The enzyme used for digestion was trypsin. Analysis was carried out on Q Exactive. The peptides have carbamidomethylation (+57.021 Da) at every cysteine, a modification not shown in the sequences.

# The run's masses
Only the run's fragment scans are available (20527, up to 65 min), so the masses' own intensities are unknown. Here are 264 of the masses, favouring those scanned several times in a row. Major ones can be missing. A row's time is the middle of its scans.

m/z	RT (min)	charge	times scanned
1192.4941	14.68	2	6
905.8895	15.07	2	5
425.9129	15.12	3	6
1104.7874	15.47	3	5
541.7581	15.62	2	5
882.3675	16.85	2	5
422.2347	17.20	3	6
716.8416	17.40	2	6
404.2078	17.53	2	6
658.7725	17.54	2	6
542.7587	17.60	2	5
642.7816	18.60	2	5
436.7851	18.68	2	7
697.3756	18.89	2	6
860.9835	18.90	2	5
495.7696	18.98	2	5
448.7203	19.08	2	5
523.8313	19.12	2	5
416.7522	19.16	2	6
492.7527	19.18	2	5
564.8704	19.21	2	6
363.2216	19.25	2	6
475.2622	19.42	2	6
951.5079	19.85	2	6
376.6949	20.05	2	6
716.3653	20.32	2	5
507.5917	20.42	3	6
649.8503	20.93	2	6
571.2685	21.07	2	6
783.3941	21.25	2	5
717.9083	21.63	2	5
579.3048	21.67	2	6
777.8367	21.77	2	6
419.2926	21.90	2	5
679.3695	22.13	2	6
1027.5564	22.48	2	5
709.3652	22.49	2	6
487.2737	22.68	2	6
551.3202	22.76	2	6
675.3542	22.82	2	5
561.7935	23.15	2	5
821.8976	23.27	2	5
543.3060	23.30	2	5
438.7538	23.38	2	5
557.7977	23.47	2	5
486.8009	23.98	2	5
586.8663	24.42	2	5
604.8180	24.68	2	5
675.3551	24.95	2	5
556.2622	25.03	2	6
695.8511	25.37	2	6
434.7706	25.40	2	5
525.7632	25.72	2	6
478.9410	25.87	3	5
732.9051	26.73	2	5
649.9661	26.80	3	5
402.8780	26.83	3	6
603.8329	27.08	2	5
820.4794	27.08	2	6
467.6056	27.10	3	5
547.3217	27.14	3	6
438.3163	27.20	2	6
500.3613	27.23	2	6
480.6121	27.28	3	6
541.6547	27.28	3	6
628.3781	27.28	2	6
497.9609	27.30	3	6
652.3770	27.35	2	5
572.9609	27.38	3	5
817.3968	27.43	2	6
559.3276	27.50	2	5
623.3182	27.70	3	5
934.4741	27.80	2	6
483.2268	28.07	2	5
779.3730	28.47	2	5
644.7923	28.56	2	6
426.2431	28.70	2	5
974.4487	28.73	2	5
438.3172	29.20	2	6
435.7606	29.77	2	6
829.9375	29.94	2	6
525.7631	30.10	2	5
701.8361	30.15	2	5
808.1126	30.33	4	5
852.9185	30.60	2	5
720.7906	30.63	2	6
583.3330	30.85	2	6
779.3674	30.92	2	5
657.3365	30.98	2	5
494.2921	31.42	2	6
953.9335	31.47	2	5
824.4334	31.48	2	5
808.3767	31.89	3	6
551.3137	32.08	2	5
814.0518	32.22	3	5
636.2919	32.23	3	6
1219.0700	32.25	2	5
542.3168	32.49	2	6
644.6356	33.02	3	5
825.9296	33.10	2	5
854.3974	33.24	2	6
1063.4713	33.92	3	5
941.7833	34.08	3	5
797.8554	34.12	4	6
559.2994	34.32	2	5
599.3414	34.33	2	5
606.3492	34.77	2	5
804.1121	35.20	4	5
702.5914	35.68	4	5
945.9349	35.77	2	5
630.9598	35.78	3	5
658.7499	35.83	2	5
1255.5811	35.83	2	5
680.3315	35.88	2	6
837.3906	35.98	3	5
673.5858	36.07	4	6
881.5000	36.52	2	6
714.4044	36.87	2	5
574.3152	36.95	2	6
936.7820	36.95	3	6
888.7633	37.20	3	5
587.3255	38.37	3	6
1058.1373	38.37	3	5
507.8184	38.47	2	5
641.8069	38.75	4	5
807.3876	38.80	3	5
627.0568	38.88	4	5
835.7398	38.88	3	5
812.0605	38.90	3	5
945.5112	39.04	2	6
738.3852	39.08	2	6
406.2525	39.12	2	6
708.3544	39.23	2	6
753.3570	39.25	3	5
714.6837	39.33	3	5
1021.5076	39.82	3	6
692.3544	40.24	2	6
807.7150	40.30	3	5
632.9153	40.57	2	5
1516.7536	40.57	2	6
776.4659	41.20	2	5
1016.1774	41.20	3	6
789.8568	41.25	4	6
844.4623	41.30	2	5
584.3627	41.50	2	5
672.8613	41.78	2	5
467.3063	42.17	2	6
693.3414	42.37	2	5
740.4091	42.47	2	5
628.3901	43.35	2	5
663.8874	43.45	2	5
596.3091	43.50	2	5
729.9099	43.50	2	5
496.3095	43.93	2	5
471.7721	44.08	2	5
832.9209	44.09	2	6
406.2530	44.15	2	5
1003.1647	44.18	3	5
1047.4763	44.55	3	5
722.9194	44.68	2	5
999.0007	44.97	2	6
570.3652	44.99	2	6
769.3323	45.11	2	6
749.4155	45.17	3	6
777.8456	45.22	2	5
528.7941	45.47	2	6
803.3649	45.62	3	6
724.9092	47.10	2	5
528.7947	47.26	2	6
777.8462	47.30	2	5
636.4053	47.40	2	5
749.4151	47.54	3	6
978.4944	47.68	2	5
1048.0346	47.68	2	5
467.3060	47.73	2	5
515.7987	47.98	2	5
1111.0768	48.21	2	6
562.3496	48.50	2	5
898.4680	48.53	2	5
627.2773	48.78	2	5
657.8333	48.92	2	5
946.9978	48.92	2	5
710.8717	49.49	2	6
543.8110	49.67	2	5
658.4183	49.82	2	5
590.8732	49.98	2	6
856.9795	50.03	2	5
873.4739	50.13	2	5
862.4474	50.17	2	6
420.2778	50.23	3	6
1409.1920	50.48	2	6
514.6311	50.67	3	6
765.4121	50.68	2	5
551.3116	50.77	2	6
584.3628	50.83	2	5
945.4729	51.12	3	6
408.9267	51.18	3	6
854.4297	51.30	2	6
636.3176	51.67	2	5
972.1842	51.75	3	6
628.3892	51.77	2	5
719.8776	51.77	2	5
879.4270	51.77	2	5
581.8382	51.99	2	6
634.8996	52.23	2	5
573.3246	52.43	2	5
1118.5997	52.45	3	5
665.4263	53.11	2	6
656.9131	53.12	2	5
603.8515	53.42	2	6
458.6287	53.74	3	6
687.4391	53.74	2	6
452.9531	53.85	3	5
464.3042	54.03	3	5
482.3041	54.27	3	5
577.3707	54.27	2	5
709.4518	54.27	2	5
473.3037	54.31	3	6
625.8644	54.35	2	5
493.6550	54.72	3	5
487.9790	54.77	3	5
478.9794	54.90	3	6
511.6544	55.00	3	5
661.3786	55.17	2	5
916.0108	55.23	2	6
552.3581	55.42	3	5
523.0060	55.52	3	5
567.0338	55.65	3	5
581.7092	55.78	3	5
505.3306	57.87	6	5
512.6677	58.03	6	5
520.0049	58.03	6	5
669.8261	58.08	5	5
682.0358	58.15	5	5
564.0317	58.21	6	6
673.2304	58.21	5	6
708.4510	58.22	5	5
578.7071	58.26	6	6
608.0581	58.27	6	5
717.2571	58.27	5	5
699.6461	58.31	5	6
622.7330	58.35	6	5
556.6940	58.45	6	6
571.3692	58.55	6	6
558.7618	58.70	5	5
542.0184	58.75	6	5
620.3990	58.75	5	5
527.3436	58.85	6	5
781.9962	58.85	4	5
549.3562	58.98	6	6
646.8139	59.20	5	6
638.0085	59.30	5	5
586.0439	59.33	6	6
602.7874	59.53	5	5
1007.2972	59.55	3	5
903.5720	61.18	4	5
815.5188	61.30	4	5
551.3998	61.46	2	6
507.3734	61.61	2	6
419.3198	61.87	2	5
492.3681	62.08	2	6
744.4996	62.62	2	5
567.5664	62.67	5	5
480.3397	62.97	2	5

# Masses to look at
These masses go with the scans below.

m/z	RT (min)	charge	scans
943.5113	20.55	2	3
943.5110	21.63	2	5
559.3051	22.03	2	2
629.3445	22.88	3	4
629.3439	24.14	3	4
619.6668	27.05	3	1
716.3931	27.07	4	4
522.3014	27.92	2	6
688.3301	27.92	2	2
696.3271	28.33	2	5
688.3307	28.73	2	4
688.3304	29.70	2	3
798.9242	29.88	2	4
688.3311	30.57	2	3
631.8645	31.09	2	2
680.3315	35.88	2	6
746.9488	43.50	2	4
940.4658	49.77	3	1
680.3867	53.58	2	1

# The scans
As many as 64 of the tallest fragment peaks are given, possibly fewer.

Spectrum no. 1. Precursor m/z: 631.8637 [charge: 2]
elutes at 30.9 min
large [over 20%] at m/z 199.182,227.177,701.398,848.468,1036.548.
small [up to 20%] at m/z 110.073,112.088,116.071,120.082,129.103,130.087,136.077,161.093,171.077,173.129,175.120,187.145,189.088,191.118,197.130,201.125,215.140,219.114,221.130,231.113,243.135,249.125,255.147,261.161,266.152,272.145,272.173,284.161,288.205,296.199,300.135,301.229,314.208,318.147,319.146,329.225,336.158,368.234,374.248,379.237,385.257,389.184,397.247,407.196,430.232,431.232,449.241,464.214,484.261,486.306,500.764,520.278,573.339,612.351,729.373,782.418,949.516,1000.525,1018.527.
Ions assigned: 112.088 -> Imm-R-NH3, 120.082 -> Imm-F, 161.093 -> internal ST-CO, 171.077 -> internal ST-H2O, 173.129 -> internal IS-CO, 175.120 -> y(1)+, 187.145 -> internal TI-CO, 189.088 -> internal ST, 191.118 -> internal FA-CO, 197.130 -> internal TI-H2O, 199.182 -> a(2)+, 201.125 -> internal IS, 215.140 -> internal TI, 219.114 -> internal FA, 221.130 -> internal TF-CO, 227.177 -> b(2)+, 231.113 -> internal TF-H2O, 249.125 -> internal TF, 255.147 -> y(2)-NH3+, 272.173 -> y(2)+, 296.199 -> b(3)-H2O+, 314.208 -> b(3)+, 318.147 -> internal STF-H2O, 336.158 -> internal STF, 368.234 -> y(3)-NH3+, 385.257 -> y(3)+, 397.247 -> b(4)-H2O+, 407.196 -> internal STFA, 449.241 -> internal ISTF, 486.306 -> y(4)+, 573.339 -> y(5)+, 612.351 -> y(6)-H2O+, 701.398 -> y(7)+, 848.468 -> y(8)+, 949.516 -> y(9)+, 1036.548 -> y(10)+
Potential peptides:
1. LISTFAGSTIPR	tentative
2. LISTFAGSTLPR	tentative

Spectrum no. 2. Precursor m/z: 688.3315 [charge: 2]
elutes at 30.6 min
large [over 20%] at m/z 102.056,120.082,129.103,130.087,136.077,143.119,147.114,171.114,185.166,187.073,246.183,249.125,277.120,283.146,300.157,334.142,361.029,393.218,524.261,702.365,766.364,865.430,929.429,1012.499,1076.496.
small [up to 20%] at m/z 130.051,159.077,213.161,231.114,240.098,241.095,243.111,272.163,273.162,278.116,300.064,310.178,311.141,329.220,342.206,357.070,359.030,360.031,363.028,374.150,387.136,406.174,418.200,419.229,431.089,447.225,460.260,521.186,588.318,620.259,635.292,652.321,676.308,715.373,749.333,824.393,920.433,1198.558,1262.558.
Ions assigned: 102.056 -> Imm-E, 120.082 -> Imm-F, 129.103 -> y(1)-H2O+, 130.087 -> y(1)-NH3+, 136.077 -> Imm-Y, 143.119 -> a(2)+, 147.114 -> y(1)+, 159.077 -> internal GE-CO, 171.114 -> b(2)+, 187.073 -> internal GE, 243.111 -> internal NQ, 246.183 -> y(2)+, 249.125 -> internal EF-CO, 272.163 -> a(3)+, 277.120 -> internal EF, 278.116 -> internal YN, 283.146 -> internal FY-CO, 300.157 -> b(3)+, 311.141 -> internal FY, 329.220 -> y(3)-CH4SO+, 334.142 -> internal GEF, 374.150 -> internal NQM, 393.218 -> y(3)+, 406.174 -> internal YNQ, 419.229 -> a(4)+, 447.225 -> b(4)+, 460.260 -> y(4)-CH4SO+, 521.186 -> internal NQMM[Oxidation], 524.261 -> y(4)+, 588.318 -> y(5)-CH4SO+, 635.292 -> y(5)-NH3+, 652.321 -> y(5)+, 702.365 -> y(6)-CH4SO+, 749.333 -> y(6)-NH3+, 766.364 -> y(6)+, 865.430 -> y(7)-CH4SO+, 929.429 -> y(7)+, 1012.499 -> y(8)-CH4SO+, 1076.496 -> y(8)+, 1198.558 -> y(10)-CH4SO+, 1262.558 -> y(10)+
Potential peptides:
1. LGEFYNQMM[Oxidation]VK	fairly confident

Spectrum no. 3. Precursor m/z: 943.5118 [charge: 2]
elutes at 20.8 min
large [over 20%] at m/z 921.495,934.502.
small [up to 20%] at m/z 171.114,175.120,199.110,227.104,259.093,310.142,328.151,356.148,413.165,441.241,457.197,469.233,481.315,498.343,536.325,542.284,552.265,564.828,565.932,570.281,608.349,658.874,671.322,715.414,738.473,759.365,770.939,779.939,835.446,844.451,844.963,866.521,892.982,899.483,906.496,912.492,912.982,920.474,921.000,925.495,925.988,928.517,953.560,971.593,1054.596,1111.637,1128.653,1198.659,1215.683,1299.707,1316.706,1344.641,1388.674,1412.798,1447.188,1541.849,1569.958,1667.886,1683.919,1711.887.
Ions assigned: 171.114 -> a(2)+, 175.120 -> y(1)+, 199.110 -> b(2)+, 227.104 -> internal PE, 259.093 -> internal EE, 310.142 -> b(3)-H2O+, 328.151 -> b(3)+, 356.148 -> internal PEE, 457.197 -> b(4)+, 469.233 -> internal PEEI, 481.315 -> y(4)-NH3+, 498.343 -> y(4)+, 536.325 -> y(10)++, 542.284 -> a(5)+, 552.265 -> b(5)-H2O+, 564.828 -> y(11)++, 570.281 -> b(5)+, 608.349 -> y(12)++, 658.874 -> y(13)++, 671.322 -> b(6)+, 715.414 -> y(14)++, 770.939 -> y(15)-H2O++, 779.939 -> y(15)++, 835.446 -> y(16)-H2O++, 844.451 -> y(16)++, 866.521 -> y(8)-NH3+, 892.982 -> y(17)++, 934.502 -> precursor-H2O++, 953.560 -> y(9)-NH3+, 1054.596 -> y(10)-NH3+, 1111.637 -> y(11)-NH3+, 1128.653 -> y(11)+, 1198.659 -> y(12)-NH3+, 1215.683 -> y(12)+, 1299.707 -> y(13)-NH3+, 1388.674 -> b(14)+, 1412.798 -> y(14)-NH3+, 1541.849 -> y(15)-NH3+, 1711.887 -> b(17)+
Potential peptides:
1. TPEEITSGTSGTARPIIR	tentative
2. TPEEITSGTGGTTRPIIR	doubtful
3. TPEEITSGTSGATRPIIR	doubtful

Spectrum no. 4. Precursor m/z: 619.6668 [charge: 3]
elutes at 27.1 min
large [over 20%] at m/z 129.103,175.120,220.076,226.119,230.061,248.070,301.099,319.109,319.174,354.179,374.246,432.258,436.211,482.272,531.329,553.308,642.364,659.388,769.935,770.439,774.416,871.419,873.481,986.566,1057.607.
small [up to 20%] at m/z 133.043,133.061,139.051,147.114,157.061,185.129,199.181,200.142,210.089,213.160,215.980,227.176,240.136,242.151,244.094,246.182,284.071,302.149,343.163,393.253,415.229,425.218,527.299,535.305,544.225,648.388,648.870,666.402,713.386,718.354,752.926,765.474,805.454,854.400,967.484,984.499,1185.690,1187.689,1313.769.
Ions assigned: 133.043 -> a(1)+, 175.120 -> y(1)+, 185.129 -> internal AL, 200.142 -> internal KA, 213.160 -> internal LV, 220.076 -> a(2)+, 226.119 -> internal PQ, 230.061 -> b(2)-H2O+, 244.094 -> internal DQ, 248.070 -> b(2)+, 301.099 -> b(3)-H2O+, 302.149 -> y(3)-NH3+, 319.109 -> b(3)+, 319.174 -> y(3)+, 343.163 -> internal VDQ, 354.179 -> internal PQQ, 415.229 -> y(4)-NH3+, 425.218 -> internal APQQ, 432.258 -> y(4)+, 436.211 -> b(8)++, 482.272 -> internal PQQK, 531.329 -> y(5)+, 544.225 -> b(5)+, 642.364 -> y(6)-NH3+, 648.388 -> y(12)-H2O++, 648.870 -> y(12)-NH3++, 659.388 -> y(6)+, 769.935 -> y(14)++, 770.439 -> y(14)++ 13C, 774.416 -> y(7)+, 805.454 -> y(15)++, 854.400 -> b(8)-NH3+, 871.419 -> b(8)+, 873.481 -> y(8)+, 967.484 -> b(9)-NH3+, 984.499 -> b(9)+, 986.566 -> y(9)+, 1057.607 -> y(10)+, 1185.690 -> y(11)+, 1313.769 -> y(12)+
Potential peptides:
1. CSAPQQKALVDQVIGSR	confident

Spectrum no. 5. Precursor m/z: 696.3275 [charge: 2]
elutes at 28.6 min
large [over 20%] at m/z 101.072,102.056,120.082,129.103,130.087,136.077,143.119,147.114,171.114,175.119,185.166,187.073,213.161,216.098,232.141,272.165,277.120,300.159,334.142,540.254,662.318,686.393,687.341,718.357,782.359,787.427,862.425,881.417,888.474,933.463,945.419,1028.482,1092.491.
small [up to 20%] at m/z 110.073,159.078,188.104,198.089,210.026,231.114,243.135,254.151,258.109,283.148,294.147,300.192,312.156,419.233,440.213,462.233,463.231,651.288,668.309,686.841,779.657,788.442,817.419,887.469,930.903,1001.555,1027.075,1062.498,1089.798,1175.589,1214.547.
Against scan 2, the neutral mass is about 15.99 Da heavier. Shared peaks include that scan's b(2)+, b(3)+ and y(1)+. Shifted by that mass: that scan's y(4)+ to 540.254, y(5)+ to 668.309, y(6)+ to 782.359, y(7)+ to 945.419, y(8)+ to 1092.491.
Ions assigned: 101.072 -> Imm-Q, 102.056 -> Imm-E, 120.082 -> Imm-F, 129.103 -> y(1)-H2O+, 130.087 -> y(1)-NH3+, 136.077 -> Imm-Y, 143.119 -> a(2)+, 147.114 -> y(1)+, 171.114 -> b(2)+, 272.165 -> a(3)+, 300.159 -> b(3)+, 334.142 -> internal GEF, 540.254 -> y(4)+, 651.288 -> y(5)-NH3+, 668.309 -> y(5)+, 718.357 -> y(6)-CH4SO+, 782.359 -> y(6)+, 945.419 -> y(7)+, 1092.491 -> y(8)+
Potential peptides:
1. LGEFYNQM[Oxidation]M[Oxidation]VK	confident

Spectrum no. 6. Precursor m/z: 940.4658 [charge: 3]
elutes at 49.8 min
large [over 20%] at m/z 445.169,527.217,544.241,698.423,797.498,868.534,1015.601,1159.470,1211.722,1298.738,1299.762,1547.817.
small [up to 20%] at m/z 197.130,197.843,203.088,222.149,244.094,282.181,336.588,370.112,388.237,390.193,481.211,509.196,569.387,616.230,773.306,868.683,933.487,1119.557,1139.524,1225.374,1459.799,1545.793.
Ions assigned: 197.130 -> internal PV, 244.094 -> internal NE, 282.181 -> internal PIA, 445.169 -> b(5)+, 569.387 -> y(5)+, 698.423 -> y(6)+, 797.498 -> y(7)+, 868.534 -> y(8)+, 1015.601 -> y(9)+, 1211.722 -> y(11)+, 1298.738 -> y(12)+, 1545.793 -> y(14)+
Potential peptides:
1. SGGNETGGDGGSGQISCSPVFAVERPIAL	fairly confident

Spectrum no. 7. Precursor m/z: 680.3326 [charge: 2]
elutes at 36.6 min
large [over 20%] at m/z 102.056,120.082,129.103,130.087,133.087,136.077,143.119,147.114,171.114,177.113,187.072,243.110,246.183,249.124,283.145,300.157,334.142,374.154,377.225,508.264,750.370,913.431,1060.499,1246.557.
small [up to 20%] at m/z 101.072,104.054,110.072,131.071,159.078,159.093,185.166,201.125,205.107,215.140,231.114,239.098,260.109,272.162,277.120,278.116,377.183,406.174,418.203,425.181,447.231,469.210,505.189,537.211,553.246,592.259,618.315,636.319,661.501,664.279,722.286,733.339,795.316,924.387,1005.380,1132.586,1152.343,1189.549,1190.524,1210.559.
Relative to scan 2, this peptide measures about 16.00 Da lighter. Recurring here: scan 2's b(2)+, b(3)+, b(4)+, y(1)+ and y(2)+. Shifted by that mass: scan 2's y(3)+ to 377.225, y(4)+ to 508.264, y(5)+ to 636.319, y(6)+ to 750.370, y(7)+ to 913.431.
Ions assigned: 101.072 -> Imm-Q, 102.056 -> Imm-E, 104.054 -> Imm-M, 120.082 -> Imm-F, 129.103 -> y(1)-H2O+, 130.087 -> y(1)-NH3+, 136.077 -> Imm-Y, 143.119 -> a(2)+, 147.114 -> y(1)+, 159.078 -> internal GE-CO, 171.114 -> b(2)+, 187.072 -> internal GE, 243.110 -> internal NQ, 246.183 -> y(2)+, 249.124 -> internal EF-CO, 260.109 -> internal QM, 272.162 -> a(3)+, 277.120 -> internal EF, 278.116 -> internal YN, 300.157 -> b(3)+, 334.142 -> internal GEF, 374.154 -> internal NQM, 377.225 -> y(3)+, 406.174 -> internal YNQ, 425.181 -> internal FYN, 447.231 -> b(4)+, 505.189 -> internal NQMM, 508.264 -> y(4)+, 553.246 -> internal FYNQ, 636.319 -> y(5)+, 733.339 -> y(6)-NH3+, 750.370 -> y(6)+, 913.431 -> y(7)+, 1060.499 -> y(8)+, 1189.549 -> y(9)+, 1246.557 -> y(10)+
Potential peptides:
1. LGEFYNQMMVK	confident

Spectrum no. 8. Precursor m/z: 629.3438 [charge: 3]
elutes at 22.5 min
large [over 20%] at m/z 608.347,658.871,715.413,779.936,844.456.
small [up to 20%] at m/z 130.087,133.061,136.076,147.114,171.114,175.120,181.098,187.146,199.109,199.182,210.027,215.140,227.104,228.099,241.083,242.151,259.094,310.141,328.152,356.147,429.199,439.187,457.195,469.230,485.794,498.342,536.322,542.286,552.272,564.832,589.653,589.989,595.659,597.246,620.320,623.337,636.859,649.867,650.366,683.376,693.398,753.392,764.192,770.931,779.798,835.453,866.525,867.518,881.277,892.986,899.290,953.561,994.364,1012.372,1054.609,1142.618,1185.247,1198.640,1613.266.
Ions assigned: 171.114 -> a(2)+, 175.120 -> y(1)+, 181.098 -> b(2)-H2O+, 187.146 -> internal IT-CO, 199.109 -> b(2)+, 215.140 -> internal IT, 227.104 -> internal PE, 241.083 -> internal EE-H2O, 259.094 -> internal EE, 310.141 -> b(3)-H2O+, 328.152 -> b(3)+, 356.147 -> internal PEE, 429.199 -> a(4)+, 439.187 -> b(4)-H2O+, 457.195 -> b(4)+, 469.230 -> internal PEEI, 485.794 -> y(9)++, 498.342 -> y(4)+, 536.322 -> y(10)++, 552.272 -> b(5)-H2O+, 564.832 -> y(11)++, 595.659 -> y(17)+++, 608.347 -> y(12)++, 623.337 -> precursor-H2O+++, 649.867 -> y(13)-H2O++, 650.366 -> y(13)-H2O++ 13C, 658.871 -> y(13)++, 715.413 -> y(14)++, 770.931 -> y(15)-H2O++, 779.936 -> y(15)++, 835.453 -> y(16)-H2O++, 844.456 -> y(16)++, 866.525 -> y(8)-NH3+, 892.986 -> y(17)++, 953.561 -> y(9)-NH3+, 1054.609 -> y(10)-NH3+
Potential peptides:
1. TPEEITSGTSGTARPIIR	leaning
2. TPEEITSGTGGTTRPIIR	doubtful

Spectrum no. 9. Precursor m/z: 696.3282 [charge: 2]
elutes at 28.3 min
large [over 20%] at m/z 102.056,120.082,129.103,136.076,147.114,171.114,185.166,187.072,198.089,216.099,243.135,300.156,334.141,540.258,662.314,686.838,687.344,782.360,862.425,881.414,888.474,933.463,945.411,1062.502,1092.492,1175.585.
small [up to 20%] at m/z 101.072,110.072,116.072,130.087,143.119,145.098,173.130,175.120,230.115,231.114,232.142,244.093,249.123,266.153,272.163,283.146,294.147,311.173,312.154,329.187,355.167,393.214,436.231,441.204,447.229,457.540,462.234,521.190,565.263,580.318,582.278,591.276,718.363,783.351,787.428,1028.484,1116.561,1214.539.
The same precursor as scan 5 and at about the same time. Recurring here: scan 5's b(2)+, b(3)+, y(1)+, y(4)+, y(6)+, y(7)+ and y(8)+.
Ions assigned: 101.072 -> Imm-Q, 102.056 -> Imm-E, 120.082 -> Imm-F, 129.103 -> y(1)-H2O+, 130.087 -> y(1)-NH3+, 136.076 -> Imm-Y, 143.119 -> a(2)+, 147.114 -> y(1)+, 171.114 -> b(2)+, 272.163 -> a(3)+, 300.156 -> b(3)+, 334.141 -> internal GEF, 393.214 -> y(3)+, 447.229 -> b(4)+, 540.258 -> y(4)+, 718.363 -> y(6)-CH4SO+, 782.360 -> y(6)+, 945.411 -> y(7)+, 1092.492 -> y(8)+
Potential peptides:
1. LGEFYNQM[Oxidation]M[Oxidation]VK	confident

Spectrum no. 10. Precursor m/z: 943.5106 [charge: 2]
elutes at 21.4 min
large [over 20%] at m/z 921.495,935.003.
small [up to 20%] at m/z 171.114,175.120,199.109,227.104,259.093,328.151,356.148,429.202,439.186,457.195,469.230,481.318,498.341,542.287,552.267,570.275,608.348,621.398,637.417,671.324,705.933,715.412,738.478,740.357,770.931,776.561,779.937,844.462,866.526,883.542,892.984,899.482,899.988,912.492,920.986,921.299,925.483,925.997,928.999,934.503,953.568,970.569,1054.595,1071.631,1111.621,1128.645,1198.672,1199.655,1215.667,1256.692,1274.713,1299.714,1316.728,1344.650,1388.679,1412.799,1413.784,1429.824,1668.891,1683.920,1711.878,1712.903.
Ions assigned: 171.114 -> a(2)+, 175.120 -> y(1)+, 199.109 -> b(2)+, 227.104 -> internal PE, 259.093 -> internal EE, 328.151 -> b(3)+, 356.148 -> internal PEE, 429.202 -> a(4)+, 439.186 -> b(4)-H2O+, 457.195 -> b(4)+, 469.230 -> internal PEEI, 481.318 -> y(4)-NH3+, 498.341 -> y(4)+, 542.287 -> a(5)+, 552.267 -> b(5)-H2O+, 570.275 -> b(5)+, 608.348 -> y(12)++, 637.417 -> y(5)-NH3+, 671.324 -> b(6)+, 715.412 -> y(14)++, 740.357 -> b(7)-H2O+, 770.931 -> y(15)-H2O++, 779.937 -> y(15)++, 844.462 -> y(16)++, 866.526 -> y(8)-NH3+, 883.542 -> y(8)+, 892.984 -> y(17)++, 934.503 -> precursor-H2O++, 935.003 -> precursor-NH3++, 953.568 -> y(9)-NH3+, 970.569 -> y(9)+, 1054.595 -> y(10)-NH3+, 1071.631 -> y(10)+, 1111.621 -> y(11)-NH3+, 1128.645 -> y(11)+, 1198.672 -> y(12)-NH3+, 1215.667 -> y(12)+, 1299.714 -> y(13)-NH3+, 1316.728 -> y(13)+, 1388.679 -> b(14)+, 1412.799 -> y(14)-NH3+, 1429.824 -> y(14)+, 1711.878 -> b(17)+
Potential peptides:
1. TPEEITSGTSGTARPIIR	leaning

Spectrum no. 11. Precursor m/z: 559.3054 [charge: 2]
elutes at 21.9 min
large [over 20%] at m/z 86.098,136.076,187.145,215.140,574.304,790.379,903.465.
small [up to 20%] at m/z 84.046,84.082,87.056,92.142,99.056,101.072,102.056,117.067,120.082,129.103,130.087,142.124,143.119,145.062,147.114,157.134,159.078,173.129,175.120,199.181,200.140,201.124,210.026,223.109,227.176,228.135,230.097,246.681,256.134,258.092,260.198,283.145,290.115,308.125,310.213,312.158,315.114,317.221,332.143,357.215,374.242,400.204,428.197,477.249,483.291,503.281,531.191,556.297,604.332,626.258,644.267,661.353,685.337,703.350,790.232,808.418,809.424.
Ions assigned: 84.046 -> Imm-E-H2O, 84.082 -> Imm-K-NH3, 86.098 -> Imm-L/I, 102.056 -> Imm-E, 129.103 -> y(1)-H2O+, 130.087 -> y(1)-NH3+, 147.114 -> y(1)+, 173.129 -> internal IS-CO, 187.145 -> a(2)+, 199.181 -> internal LI-CO, 201.124 -> internal IS, 215.140 -> b(2)+, 227.176 -> internal LI, 230.097 -> internal PC-CO, 258.092 -> internal PC, 260.198 -> y(2)+, 310.213 -> b(3)-H2O+, 315.114 -> internal PCG, 317.221 -> y(3)+, 428.197 -> internal PCGI, 477.249 -> y(4)+, 574.304 -> y(5)+, 685.337 -> y(6)-H2O+, 703.350 -> y(6)+, 790.379 -> y(7)+, 903.465 -> y(8)+
Potential peptides:
1. TLISEPCGIK	confident
Likely co-fragmented peptide: GSYFGTENLK/2 at m/z 558.28, with 145.062 -> b(2)+, 308.125 -> b(3)+, 374.242 -> y(3)+, 604.332 -> y(5)+, 661.353 -> y(6)+

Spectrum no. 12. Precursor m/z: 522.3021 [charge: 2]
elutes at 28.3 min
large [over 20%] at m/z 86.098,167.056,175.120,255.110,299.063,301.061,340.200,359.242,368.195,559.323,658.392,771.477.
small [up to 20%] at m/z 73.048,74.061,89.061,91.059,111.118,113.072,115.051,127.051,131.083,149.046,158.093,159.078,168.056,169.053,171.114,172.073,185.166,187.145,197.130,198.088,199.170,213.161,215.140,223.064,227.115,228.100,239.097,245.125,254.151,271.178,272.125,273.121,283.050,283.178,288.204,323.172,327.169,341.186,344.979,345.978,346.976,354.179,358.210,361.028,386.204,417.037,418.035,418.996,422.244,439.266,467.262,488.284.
Ions assigned: 74.061 -> Imm-T, 86.098 -> Imm-L/I, 115.051 -> b(2)+, 131.083 -> internal GT-CO, 158.093 -> y(1)-NH3+, 159.078 -> internal GT, 171.114 -> internal VA, 172.073 -> b(3)+, 175.120 -> y(1)+, 185.166 -> internal LV-CO, 187.145 -> internal TL-CO, 197.130 -> internal TL-H2O, 213.161 -> internal LV, 215.140 -> internal TL, 245.125 -> a(4)+, 255.110 -> b(4)-H2O+, 271.178 -> y(2)-NH3+, 272.125 -> internal AEA, 273.121 -> b(4)+, 288.204 -> y(2)+, 358.210 -> a(5)+, 359.242 -> y(3)+, 368.195 -> b(5)-H2O+, 386.204 -> b(5)+, 467.262 -> b(6)-H2O+, 488.284 -> y(4)+, 559.323 -> y(5)+, 658.392 -> y(6)+, 771.477 -> y(7)+
Potential peptides:
1. GGGTLVAEAIR	confident

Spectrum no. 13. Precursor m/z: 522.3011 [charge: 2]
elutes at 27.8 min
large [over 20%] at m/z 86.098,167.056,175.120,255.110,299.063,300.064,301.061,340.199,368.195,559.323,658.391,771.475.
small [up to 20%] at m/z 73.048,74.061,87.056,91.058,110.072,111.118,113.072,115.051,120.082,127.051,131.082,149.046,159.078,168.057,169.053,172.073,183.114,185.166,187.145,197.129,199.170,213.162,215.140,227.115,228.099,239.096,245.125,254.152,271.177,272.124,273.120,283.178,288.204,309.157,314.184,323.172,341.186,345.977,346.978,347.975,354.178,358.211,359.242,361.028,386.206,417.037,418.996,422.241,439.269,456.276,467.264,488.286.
Same precursor as scan 12. Recurring here: scan 12's b(5)+, y(1)+, y(2)+, y(3)+, y(4)+, y(5)+, y(6)+ and y(7)+.
Ions assigned: 74.061 -> Imm-T, 86.098 -> Imm-L/I, 87.056 -> a(2)+, 115.051 -> b(2)+, 131.082 -> internal GT-CO, 159.078 -> internal GT, 172.073 -> b(3)+, 175.120 -> y(1)+, 185.166 -> internal LV-CO, 187.145 -> internal TL-CO, 197.129 -> internal TL-H2O, 213.162 -> internal LV, 215.140 -> internal TL, 245.125 -> a(4)+, 255.110 -> b(4)-H2O+, 271.177 -> y(2)-NH3+, 272.124 -> internal AEA, 273.120 -> b(4)+, 288.204 -> y(2)+, 358.211 -> a(5)+, 359.242 -> y(3)+, 368.195 -> b(5)-H2O+, 386.206 -> b(5)+, 456.276 -> y(9)-H2O++, 467.264 -> b(6)-H2O+, 488.286 -> y(4)+, 559.323 -> y(5)+, 658.391 -> y(6)+, 771.475 -> y(7)+
Potential peptides:
1. GGGTLVAEAIR	confident

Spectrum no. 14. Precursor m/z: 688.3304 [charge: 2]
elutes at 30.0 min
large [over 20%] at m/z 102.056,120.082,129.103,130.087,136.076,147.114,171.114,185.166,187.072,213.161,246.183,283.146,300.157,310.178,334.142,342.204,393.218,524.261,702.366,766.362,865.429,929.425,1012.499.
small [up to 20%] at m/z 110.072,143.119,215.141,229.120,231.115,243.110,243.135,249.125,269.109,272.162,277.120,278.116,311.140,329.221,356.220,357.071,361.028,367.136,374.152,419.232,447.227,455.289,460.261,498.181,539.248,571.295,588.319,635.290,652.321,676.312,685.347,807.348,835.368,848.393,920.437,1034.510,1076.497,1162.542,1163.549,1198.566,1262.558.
Same precursor as scan 2. Shared peaks include scan 2's y(2)+, y(3)+, y(4)+, y(5)+, y(6)+, y(7)+, y(8)+ and y(10)+.
Ions assigned: 102.056 -> Imm-E, 120.082 -> Imm-F, 129.103 -> y(1)-H2O+, 130.087 -> y(1)-NH3+, 136.076 -> Imm-Y, 143.119 -> a(2)+, 147.114 -> y(1)+, 171.114 -> b(2)+, 187.072 -> internal GE, 243.110 -> internal NQ, 246.183 -> y(2)+, 249.125 -> internal EF-CO, 272.162 -> a(3)+, 277.120 -> internal EF, 278.116 -> internal YN, 283.146 -> internal FY-CO, 300.157 -> b(3)+, 311.140 -> internal FY, 329.221 -> y(3)-CH4SO+, 334.142 -> internal GEF, 374.152 -> internal NQM, 393.218 -> y(3)+, 419.232 -> a(4)+, 447.227 -> b(4)+, 460.261 -> y(4)-CH4SO+, 524.261 -> y(4)+, 588.319 -> y(5)-CH4SO+, 635.290 -> y(5)-NH3+, 652.321 -> y(5)+, 702.366 -> y(6)-CH4SO+, 766.362 -> y(6)+, 835.368 -> b(7)-NH3+, 865.429 -> y(7)-CH4SO+, 929.425 -> y(7)+, 1012.499 -> y(8)-CH4SO+, 1076.497 -> y(8)+, 1198.566 -> y(10)-CH4SO+, 1262.558 -> y(10)+
Potential peptides:
1. LGEFYNQMM[Oxidation]VK	fairly confident

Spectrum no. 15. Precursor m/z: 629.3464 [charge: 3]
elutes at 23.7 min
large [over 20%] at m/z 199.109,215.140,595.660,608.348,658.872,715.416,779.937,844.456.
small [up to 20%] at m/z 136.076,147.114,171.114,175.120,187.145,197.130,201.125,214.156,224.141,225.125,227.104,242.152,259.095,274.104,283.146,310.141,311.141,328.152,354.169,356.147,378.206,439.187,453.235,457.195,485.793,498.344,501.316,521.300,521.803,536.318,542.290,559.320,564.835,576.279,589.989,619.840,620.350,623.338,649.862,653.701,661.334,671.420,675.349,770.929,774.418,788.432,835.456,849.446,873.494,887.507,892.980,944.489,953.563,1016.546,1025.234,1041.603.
Ions assigned: 171.114 -> a(2)+, 175.120 -> y(1)+, 187.145 -> internal IT-CO, 197.130 -> internal IT-H2O, 199.109 -> b(2)+, 215.140 -> internal IT, 227.104 -> internal PE, 259.095 -> internal EE, 310.141 -> b(3)-H2O+, 328.152 -> b(3)+, 356.147 -> internal PEE, 439.187 -> b(4)-H2O+, 457.195 -> b(4)+, 485.793 -> y(9)++, 498.344 -> y(4)+, 536.318 -> y(10)++, 564.835 -> y(11)++, 595.660 -> y(17)+++, 608.348 -> y(12)++, 623.338 -> precursor-H2O+++, 649.862 -> y(13)-H2O++, 658.872 -> y(13)++, 715.416 -> y(14)++, 770.929 -> y(15)-H2O++, 779.937 -> y(15)++, 835.456 -> y(16)-H2O++, 844.456 -> y(16)++, 892.980 -> y(17)++, 953.563 -> y(9)-NH3+
Potential peptides:
1. TPEEITSGTGGTTRPIIR	tentative
2. TPEEITSGTSGTARPIIR	doubtful

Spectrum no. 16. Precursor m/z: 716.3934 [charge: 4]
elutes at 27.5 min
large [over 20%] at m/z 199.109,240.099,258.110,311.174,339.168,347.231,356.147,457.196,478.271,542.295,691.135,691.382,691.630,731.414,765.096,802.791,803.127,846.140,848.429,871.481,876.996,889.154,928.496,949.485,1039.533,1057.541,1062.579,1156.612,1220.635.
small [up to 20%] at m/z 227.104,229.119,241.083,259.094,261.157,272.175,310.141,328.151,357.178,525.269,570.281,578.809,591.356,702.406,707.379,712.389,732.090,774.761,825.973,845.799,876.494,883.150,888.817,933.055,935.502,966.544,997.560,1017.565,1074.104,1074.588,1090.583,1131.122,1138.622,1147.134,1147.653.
Ions assigned: nothing assigned
Potential peptides: not identified

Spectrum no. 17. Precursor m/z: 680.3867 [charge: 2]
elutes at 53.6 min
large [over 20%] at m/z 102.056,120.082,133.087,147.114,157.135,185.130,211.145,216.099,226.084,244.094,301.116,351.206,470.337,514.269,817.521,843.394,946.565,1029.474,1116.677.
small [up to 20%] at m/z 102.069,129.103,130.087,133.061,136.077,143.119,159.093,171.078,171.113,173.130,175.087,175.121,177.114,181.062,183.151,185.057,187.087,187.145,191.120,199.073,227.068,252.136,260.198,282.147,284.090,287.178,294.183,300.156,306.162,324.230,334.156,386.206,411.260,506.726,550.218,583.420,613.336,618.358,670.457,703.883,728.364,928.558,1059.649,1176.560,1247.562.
Ions assigned: 102.056 -> Imm-E, 120.082 -> Imm-F, 129.103 -> y(1)-H2O+, 130.087 -> y(1)-NH3+, 143.119 -> internal GI-CO, 147.114 -> y(1)+, 171.113 -> internal GI, 183.151 -> internal LP-CO, 211.145 -> internal LP, 216.099 -> a(2)+, 226.084 -> b(2)-H2O+, 227.068 -> b(2)-NH3+, 244.094 -> b(2)+, 260.198 -> y(2)+, 282.147 -> internal EGI-H2O, 284.090 -> b(3)-NH3+, 300.156 -> internal EGI, 301.116 -> b(3)+, 324.230 -> internal LPL, 411.260 -> internal SLPL, 470.337 -> y(4)+, 583.420 -> y(5)+, 670.457 -> y(6)+, 817.521 -> y(7)+, 928.558 -> y(8)-H2O+, 946.565 -> y(8)+, 1059.649 -> y(9)+, 1116.677 -> y(10)+
Potential peptides:
1. NEGIEFSLPLIK	confident
Likely co-fragmented peptide: IAFWDDVYGFK/2 at m/z 680.84, with 185.130 -> b(2)+, 294.183 -> y(2)+, 351.206 -> y(3)+, 514.269 -> y(4)+, 613.336 -> y(5)+, 728.364 -> y(6)+, 843.394 -> y(7)+, 1029.474 -> y(8)+

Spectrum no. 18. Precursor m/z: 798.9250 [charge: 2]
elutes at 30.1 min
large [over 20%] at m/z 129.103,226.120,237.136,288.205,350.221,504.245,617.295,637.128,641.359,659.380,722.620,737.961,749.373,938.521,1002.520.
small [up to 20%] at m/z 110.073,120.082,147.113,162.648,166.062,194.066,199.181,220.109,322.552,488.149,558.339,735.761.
Ions assigned: 110.073 -> Imm-H, 129.103 -> y(1)-H2O+, 147.113 -> y(1)+, 237.136 -> b(2)+, 350.221 -> b(3)+, 641.359 -> y(7)-H2O+, 659.380 -> y(7)+, 749.373 -> y(14)++, 1002.520 -> y(10)+
Potential peptides:
1. VHLMNPM[Oxidation]VPGLTGSK	fairly confident

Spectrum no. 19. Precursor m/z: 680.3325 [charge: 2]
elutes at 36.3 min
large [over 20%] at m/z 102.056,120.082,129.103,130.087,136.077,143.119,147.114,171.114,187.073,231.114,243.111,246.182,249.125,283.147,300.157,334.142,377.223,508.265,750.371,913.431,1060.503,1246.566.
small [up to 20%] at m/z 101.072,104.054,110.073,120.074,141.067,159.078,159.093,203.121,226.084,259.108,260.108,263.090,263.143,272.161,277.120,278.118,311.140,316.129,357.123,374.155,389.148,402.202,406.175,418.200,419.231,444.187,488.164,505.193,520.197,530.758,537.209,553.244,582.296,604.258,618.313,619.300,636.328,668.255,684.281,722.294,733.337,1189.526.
The same precursor as scan 7 and at about the same time. Recurring here: scan 7's y(2)+, y(3)+, y(4)+, y(5)+, y(6)+, y(7)+, y(8)+ and y(10)+.
Ions assigned: 101.072 -> Imm-Q, 102.056 -> Imm-E, 104.054 -> Imm-M, 120.082 -> Imm-F, 129.103 -> y(1)-H2O+, 130.087 -> y(1)-NH3+, 136.077 -> Imm-Y, 143.119 -> a(2)+, 147.114 -> y(1)+, 159.078 -> internal GE-CO, 171.114 -> b(2)+, 187.073 -> internal GE, 243.111 -> internal NQ, 246.182 -> y(2)+, 249.125 -> internal EF-CO, 259.108 -> internal EF-H2O, 260.108 -> internal QM, 263.090 -> internal MM, 272.161 -> a(3)+, 277.120 -> internal EF, 283.147 -> internal FY-CO, 300.157 -> b(3)+, 311.140 -> internal FY, 316.129 -> internal GEF-H2O, 334.142 -> internal GEF, 377.223 -> y(3)+, 406.175 -> internal YNQ, 505.193 -> internal NQMM, 508.265 -> y(4)+, 530.758 -> y(8)++, 553.244 -> internal FYNQ, 619.300 -> y(5)-NH3+, 636.328 -> y(5)+, 733.337 -> y(6)-NH3+, 750.371 -> y(6)+, 913.431 -> y(7)+, 1060.503 -> y(8)+, 1246.566 -> y(10)+
Potential peptides:
1. LGEFYNQMMVK	confident

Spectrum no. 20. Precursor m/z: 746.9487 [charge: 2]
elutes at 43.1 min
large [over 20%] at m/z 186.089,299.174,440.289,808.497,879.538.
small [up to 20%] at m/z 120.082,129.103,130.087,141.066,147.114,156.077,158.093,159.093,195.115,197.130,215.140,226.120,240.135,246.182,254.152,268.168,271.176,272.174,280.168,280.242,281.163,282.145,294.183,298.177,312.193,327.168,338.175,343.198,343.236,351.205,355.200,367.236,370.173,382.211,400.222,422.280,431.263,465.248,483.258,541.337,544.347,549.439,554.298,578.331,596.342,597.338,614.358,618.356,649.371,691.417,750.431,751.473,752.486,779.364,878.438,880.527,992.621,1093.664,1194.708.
Ions assigned: 129.103 -> y(1)-H2O+, 130.087 -> y(1)-NH3+, 147.114 -> y(1)+, 158.093 -> a(2)+, 186.089 -> b(2)+, 195.115 -> internal PP, 197.130 -> internal PV, 215.140 -> internal LT, 226.120 -> internal AGP, 246.182 -> y(2)+, 268.168 -> internal GPL, 271.176 -> a(3)+, 281.163 -> b(3)-H2O+, 282.145 -> b(3)-NH3+, 294.183 -> internal PPV, 299.174 -> b(3)+, 312.193 -> internal PLT, 343.198 -> internal TLAG, 343.236 -> y(3)+, 367.236 -> y(7)-H2O++, 382.211 -> b(4)-H2O+, 400.222 -> b(4)+, 422.280 -> y(4)-H2O+, 431.263 -> y(9)-H2O++, 440.289 -> y(4)+, 483.258 -> b(5)-H2O+, 541.337 -> y(5)+, 596.342 -> b(6)-H2O+, 614.358 -> b(6)+, 751.473 -> y(7)+, 808.497 -> y(8)+, 879.538 -> y(9)+, 992.621 -> y(10)+, 1093.664 -> y(11)+, 1194.708 -> y(12)+
Potential peptides:
1. NALTTLAGPLTPPVK	confident

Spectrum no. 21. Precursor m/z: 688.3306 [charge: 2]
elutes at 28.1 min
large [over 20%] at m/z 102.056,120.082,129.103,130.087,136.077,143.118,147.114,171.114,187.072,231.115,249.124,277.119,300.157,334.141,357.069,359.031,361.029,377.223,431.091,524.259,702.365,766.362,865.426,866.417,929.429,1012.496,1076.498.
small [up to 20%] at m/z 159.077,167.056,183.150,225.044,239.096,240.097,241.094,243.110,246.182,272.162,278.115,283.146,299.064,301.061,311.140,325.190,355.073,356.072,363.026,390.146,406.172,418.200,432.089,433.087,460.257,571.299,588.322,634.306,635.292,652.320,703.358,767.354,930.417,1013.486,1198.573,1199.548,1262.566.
The same precursor as scan 14, but 2 min earlier. A modification may sit on another residue here, which would move the fragments between the two sites. Recurring here: that scan's y(1)+, y(2)+, y(4)+, y(5)+, y(6)+, y(7)+, y(8)+ and y(10)+.
Ions assigned: 102.056 -> Imm-E, 120.082 -> Imm-F, 129.103 -> y(1)-H2O+, 130.087 -> y(1)-NH3+, 136.077 -> Imm-Y, 143.118 -> a(2)+, 147.114 -> y(1)+, 159.077 -> internal GE-CO, 171.114 -> b(2)+, 187.072 -> internal GE, 231.115 -> internal MV, 243.110 -> internal NQ, 246.182 -> y(2)+, 249.124 -> internal EF-CO, 272.162 -> a(3)+, 277.119 -> internal EF, 278.115 -> internal YN, 283.146 -> internal FY-CO, 300.157 -> b(3)+, 311.140 -> internal FY, 334.141 -> internal GEF, 377.223 -> y(3)+, 390.146 -> internal NQM[Oxidation], 406.172 -> internal YNQ, 524.259 -> y(4)+, 588.322 -> y(5)-CH4SO+, 635.292 -> y(5)-NH3+, 652.320 -> y(5)+, 702.365 -> y(6)-CH4SO+, 766.362 -> y(6)+, 865.426 -> y(7)-CH4SO+, 929.429 -> y(7)+, 1012.496 -> y(8)-CH4SO+, 1076.498 -> y(8)+, 1262.566 -> y(10)+
Potential peptides:
1. LGEFYNQM[Oxidation]MVK	fairly confident
2. LGEFYNQMM[Oxidation]VK	doubtful

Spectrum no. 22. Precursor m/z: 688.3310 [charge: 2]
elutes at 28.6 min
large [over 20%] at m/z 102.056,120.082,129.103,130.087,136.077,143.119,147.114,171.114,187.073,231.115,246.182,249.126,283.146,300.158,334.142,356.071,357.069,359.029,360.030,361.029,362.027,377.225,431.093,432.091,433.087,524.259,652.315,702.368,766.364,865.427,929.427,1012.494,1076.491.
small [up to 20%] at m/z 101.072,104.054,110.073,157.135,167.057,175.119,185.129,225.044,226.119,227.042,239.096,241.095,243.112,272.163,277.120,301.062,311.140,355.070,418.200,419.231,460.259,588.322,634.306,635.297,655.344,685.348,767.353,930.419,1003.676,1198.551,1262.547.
Same precursor as scan 21. Shared peaks include scan 21's y(2)+, y(3)+, y(4)+, y(5)+, y(6)+, y(7)+, y(8)+ and y(10)+.
Ions assigned: 101.072 -> Imm-Q, 102.056 -> Imm-E, 104.054 -> Imm-M, 120.082 -> Imm-F, 129.103 -> y(1)-H2O+, 130.087 -> y(1)-NH3+, 136.077 -> Imm-Y, 143.119 -> a(2)+, 147.114 -> y(1)+, 171.114 -> b(2)+, 187.073 -> internal GE, 243.112 -> internal NQ, 246.182 -> y(2)+, 249.126 -> internal EF-CO, 272.163 -> a(3)+, 277.120 -> internal EF, 283.146 -> internal FY-CO, 300.158 -> b(3)+, 311.140 -> internal FY, 334.142 -> internal GEF, 377.225 -> y(3)+, 460.259 -> y(4)-CH4SO+, 524.259 -> y(4)+, 588.322 -> y(5)-CH4SO+, 635.297 -> y(5)-NH3+, 652.315 -> y(5)+, 702.368 -> y(6)-CH4SO+, 766.364 -> y(6)+, 865.427 -> y(7)-CH4SO+, 929.427 -> y(7)+, 1012.494 -> y(8)-CH4SO+, 1076.491 -> y(8)+, 1262.547 -> y(10)+
Potential peptides:
1. LGEFYNQM[Oxidation]MVK	fairly confident
2. LGEFYNQMM[Oxidation]VK	doubtful

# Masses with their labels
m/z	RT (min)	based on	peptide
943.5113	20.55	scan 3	TPEEITSGTSGTARPIIR (uncertain)
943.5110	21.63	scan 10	TPEEITSGTSGTARPIIR (uncertain)
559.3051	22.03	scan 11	TLISEPCGIK
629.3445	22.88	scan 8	TPEEITSGTSGTARPIIR (uncertain)
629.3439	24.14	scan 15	TPEEITSGTGGTTRPIIR (uncertain)
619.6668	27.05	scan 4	CSAPQQKALVDQVIGSR
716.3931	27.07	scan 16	unknown
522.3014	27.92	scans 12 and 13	GGGTLVAEAIR
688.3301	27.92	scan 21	LGEFYNQM[Oxidation]MVK (site uncertain)
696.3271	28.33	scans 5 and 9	LGEFYNQM[Oxidation]M[Oxidation]VK
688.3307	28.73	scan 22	LGEFYNQM[Oxidation]MVK (site uncertain)
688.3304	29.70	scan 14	LGEFYNQMM[Oxidation]VK
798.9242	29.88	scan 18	VHLMNPM[Oxidation]VPGLTGSK
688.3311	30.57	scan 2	LGEFYNQMM[Oxidation]VK
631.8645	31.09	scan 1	LISTFAGSTIPR (I or L uncertain)
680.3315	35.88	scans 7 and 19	LGEFYNQMMVK
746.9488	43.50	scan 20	NALTTLAGPLTPPVK
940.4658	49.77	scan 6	SGGNETGGDGGSGQISCSPVFAVERPIAL
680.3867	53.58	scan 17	NEGIEFSLPLIK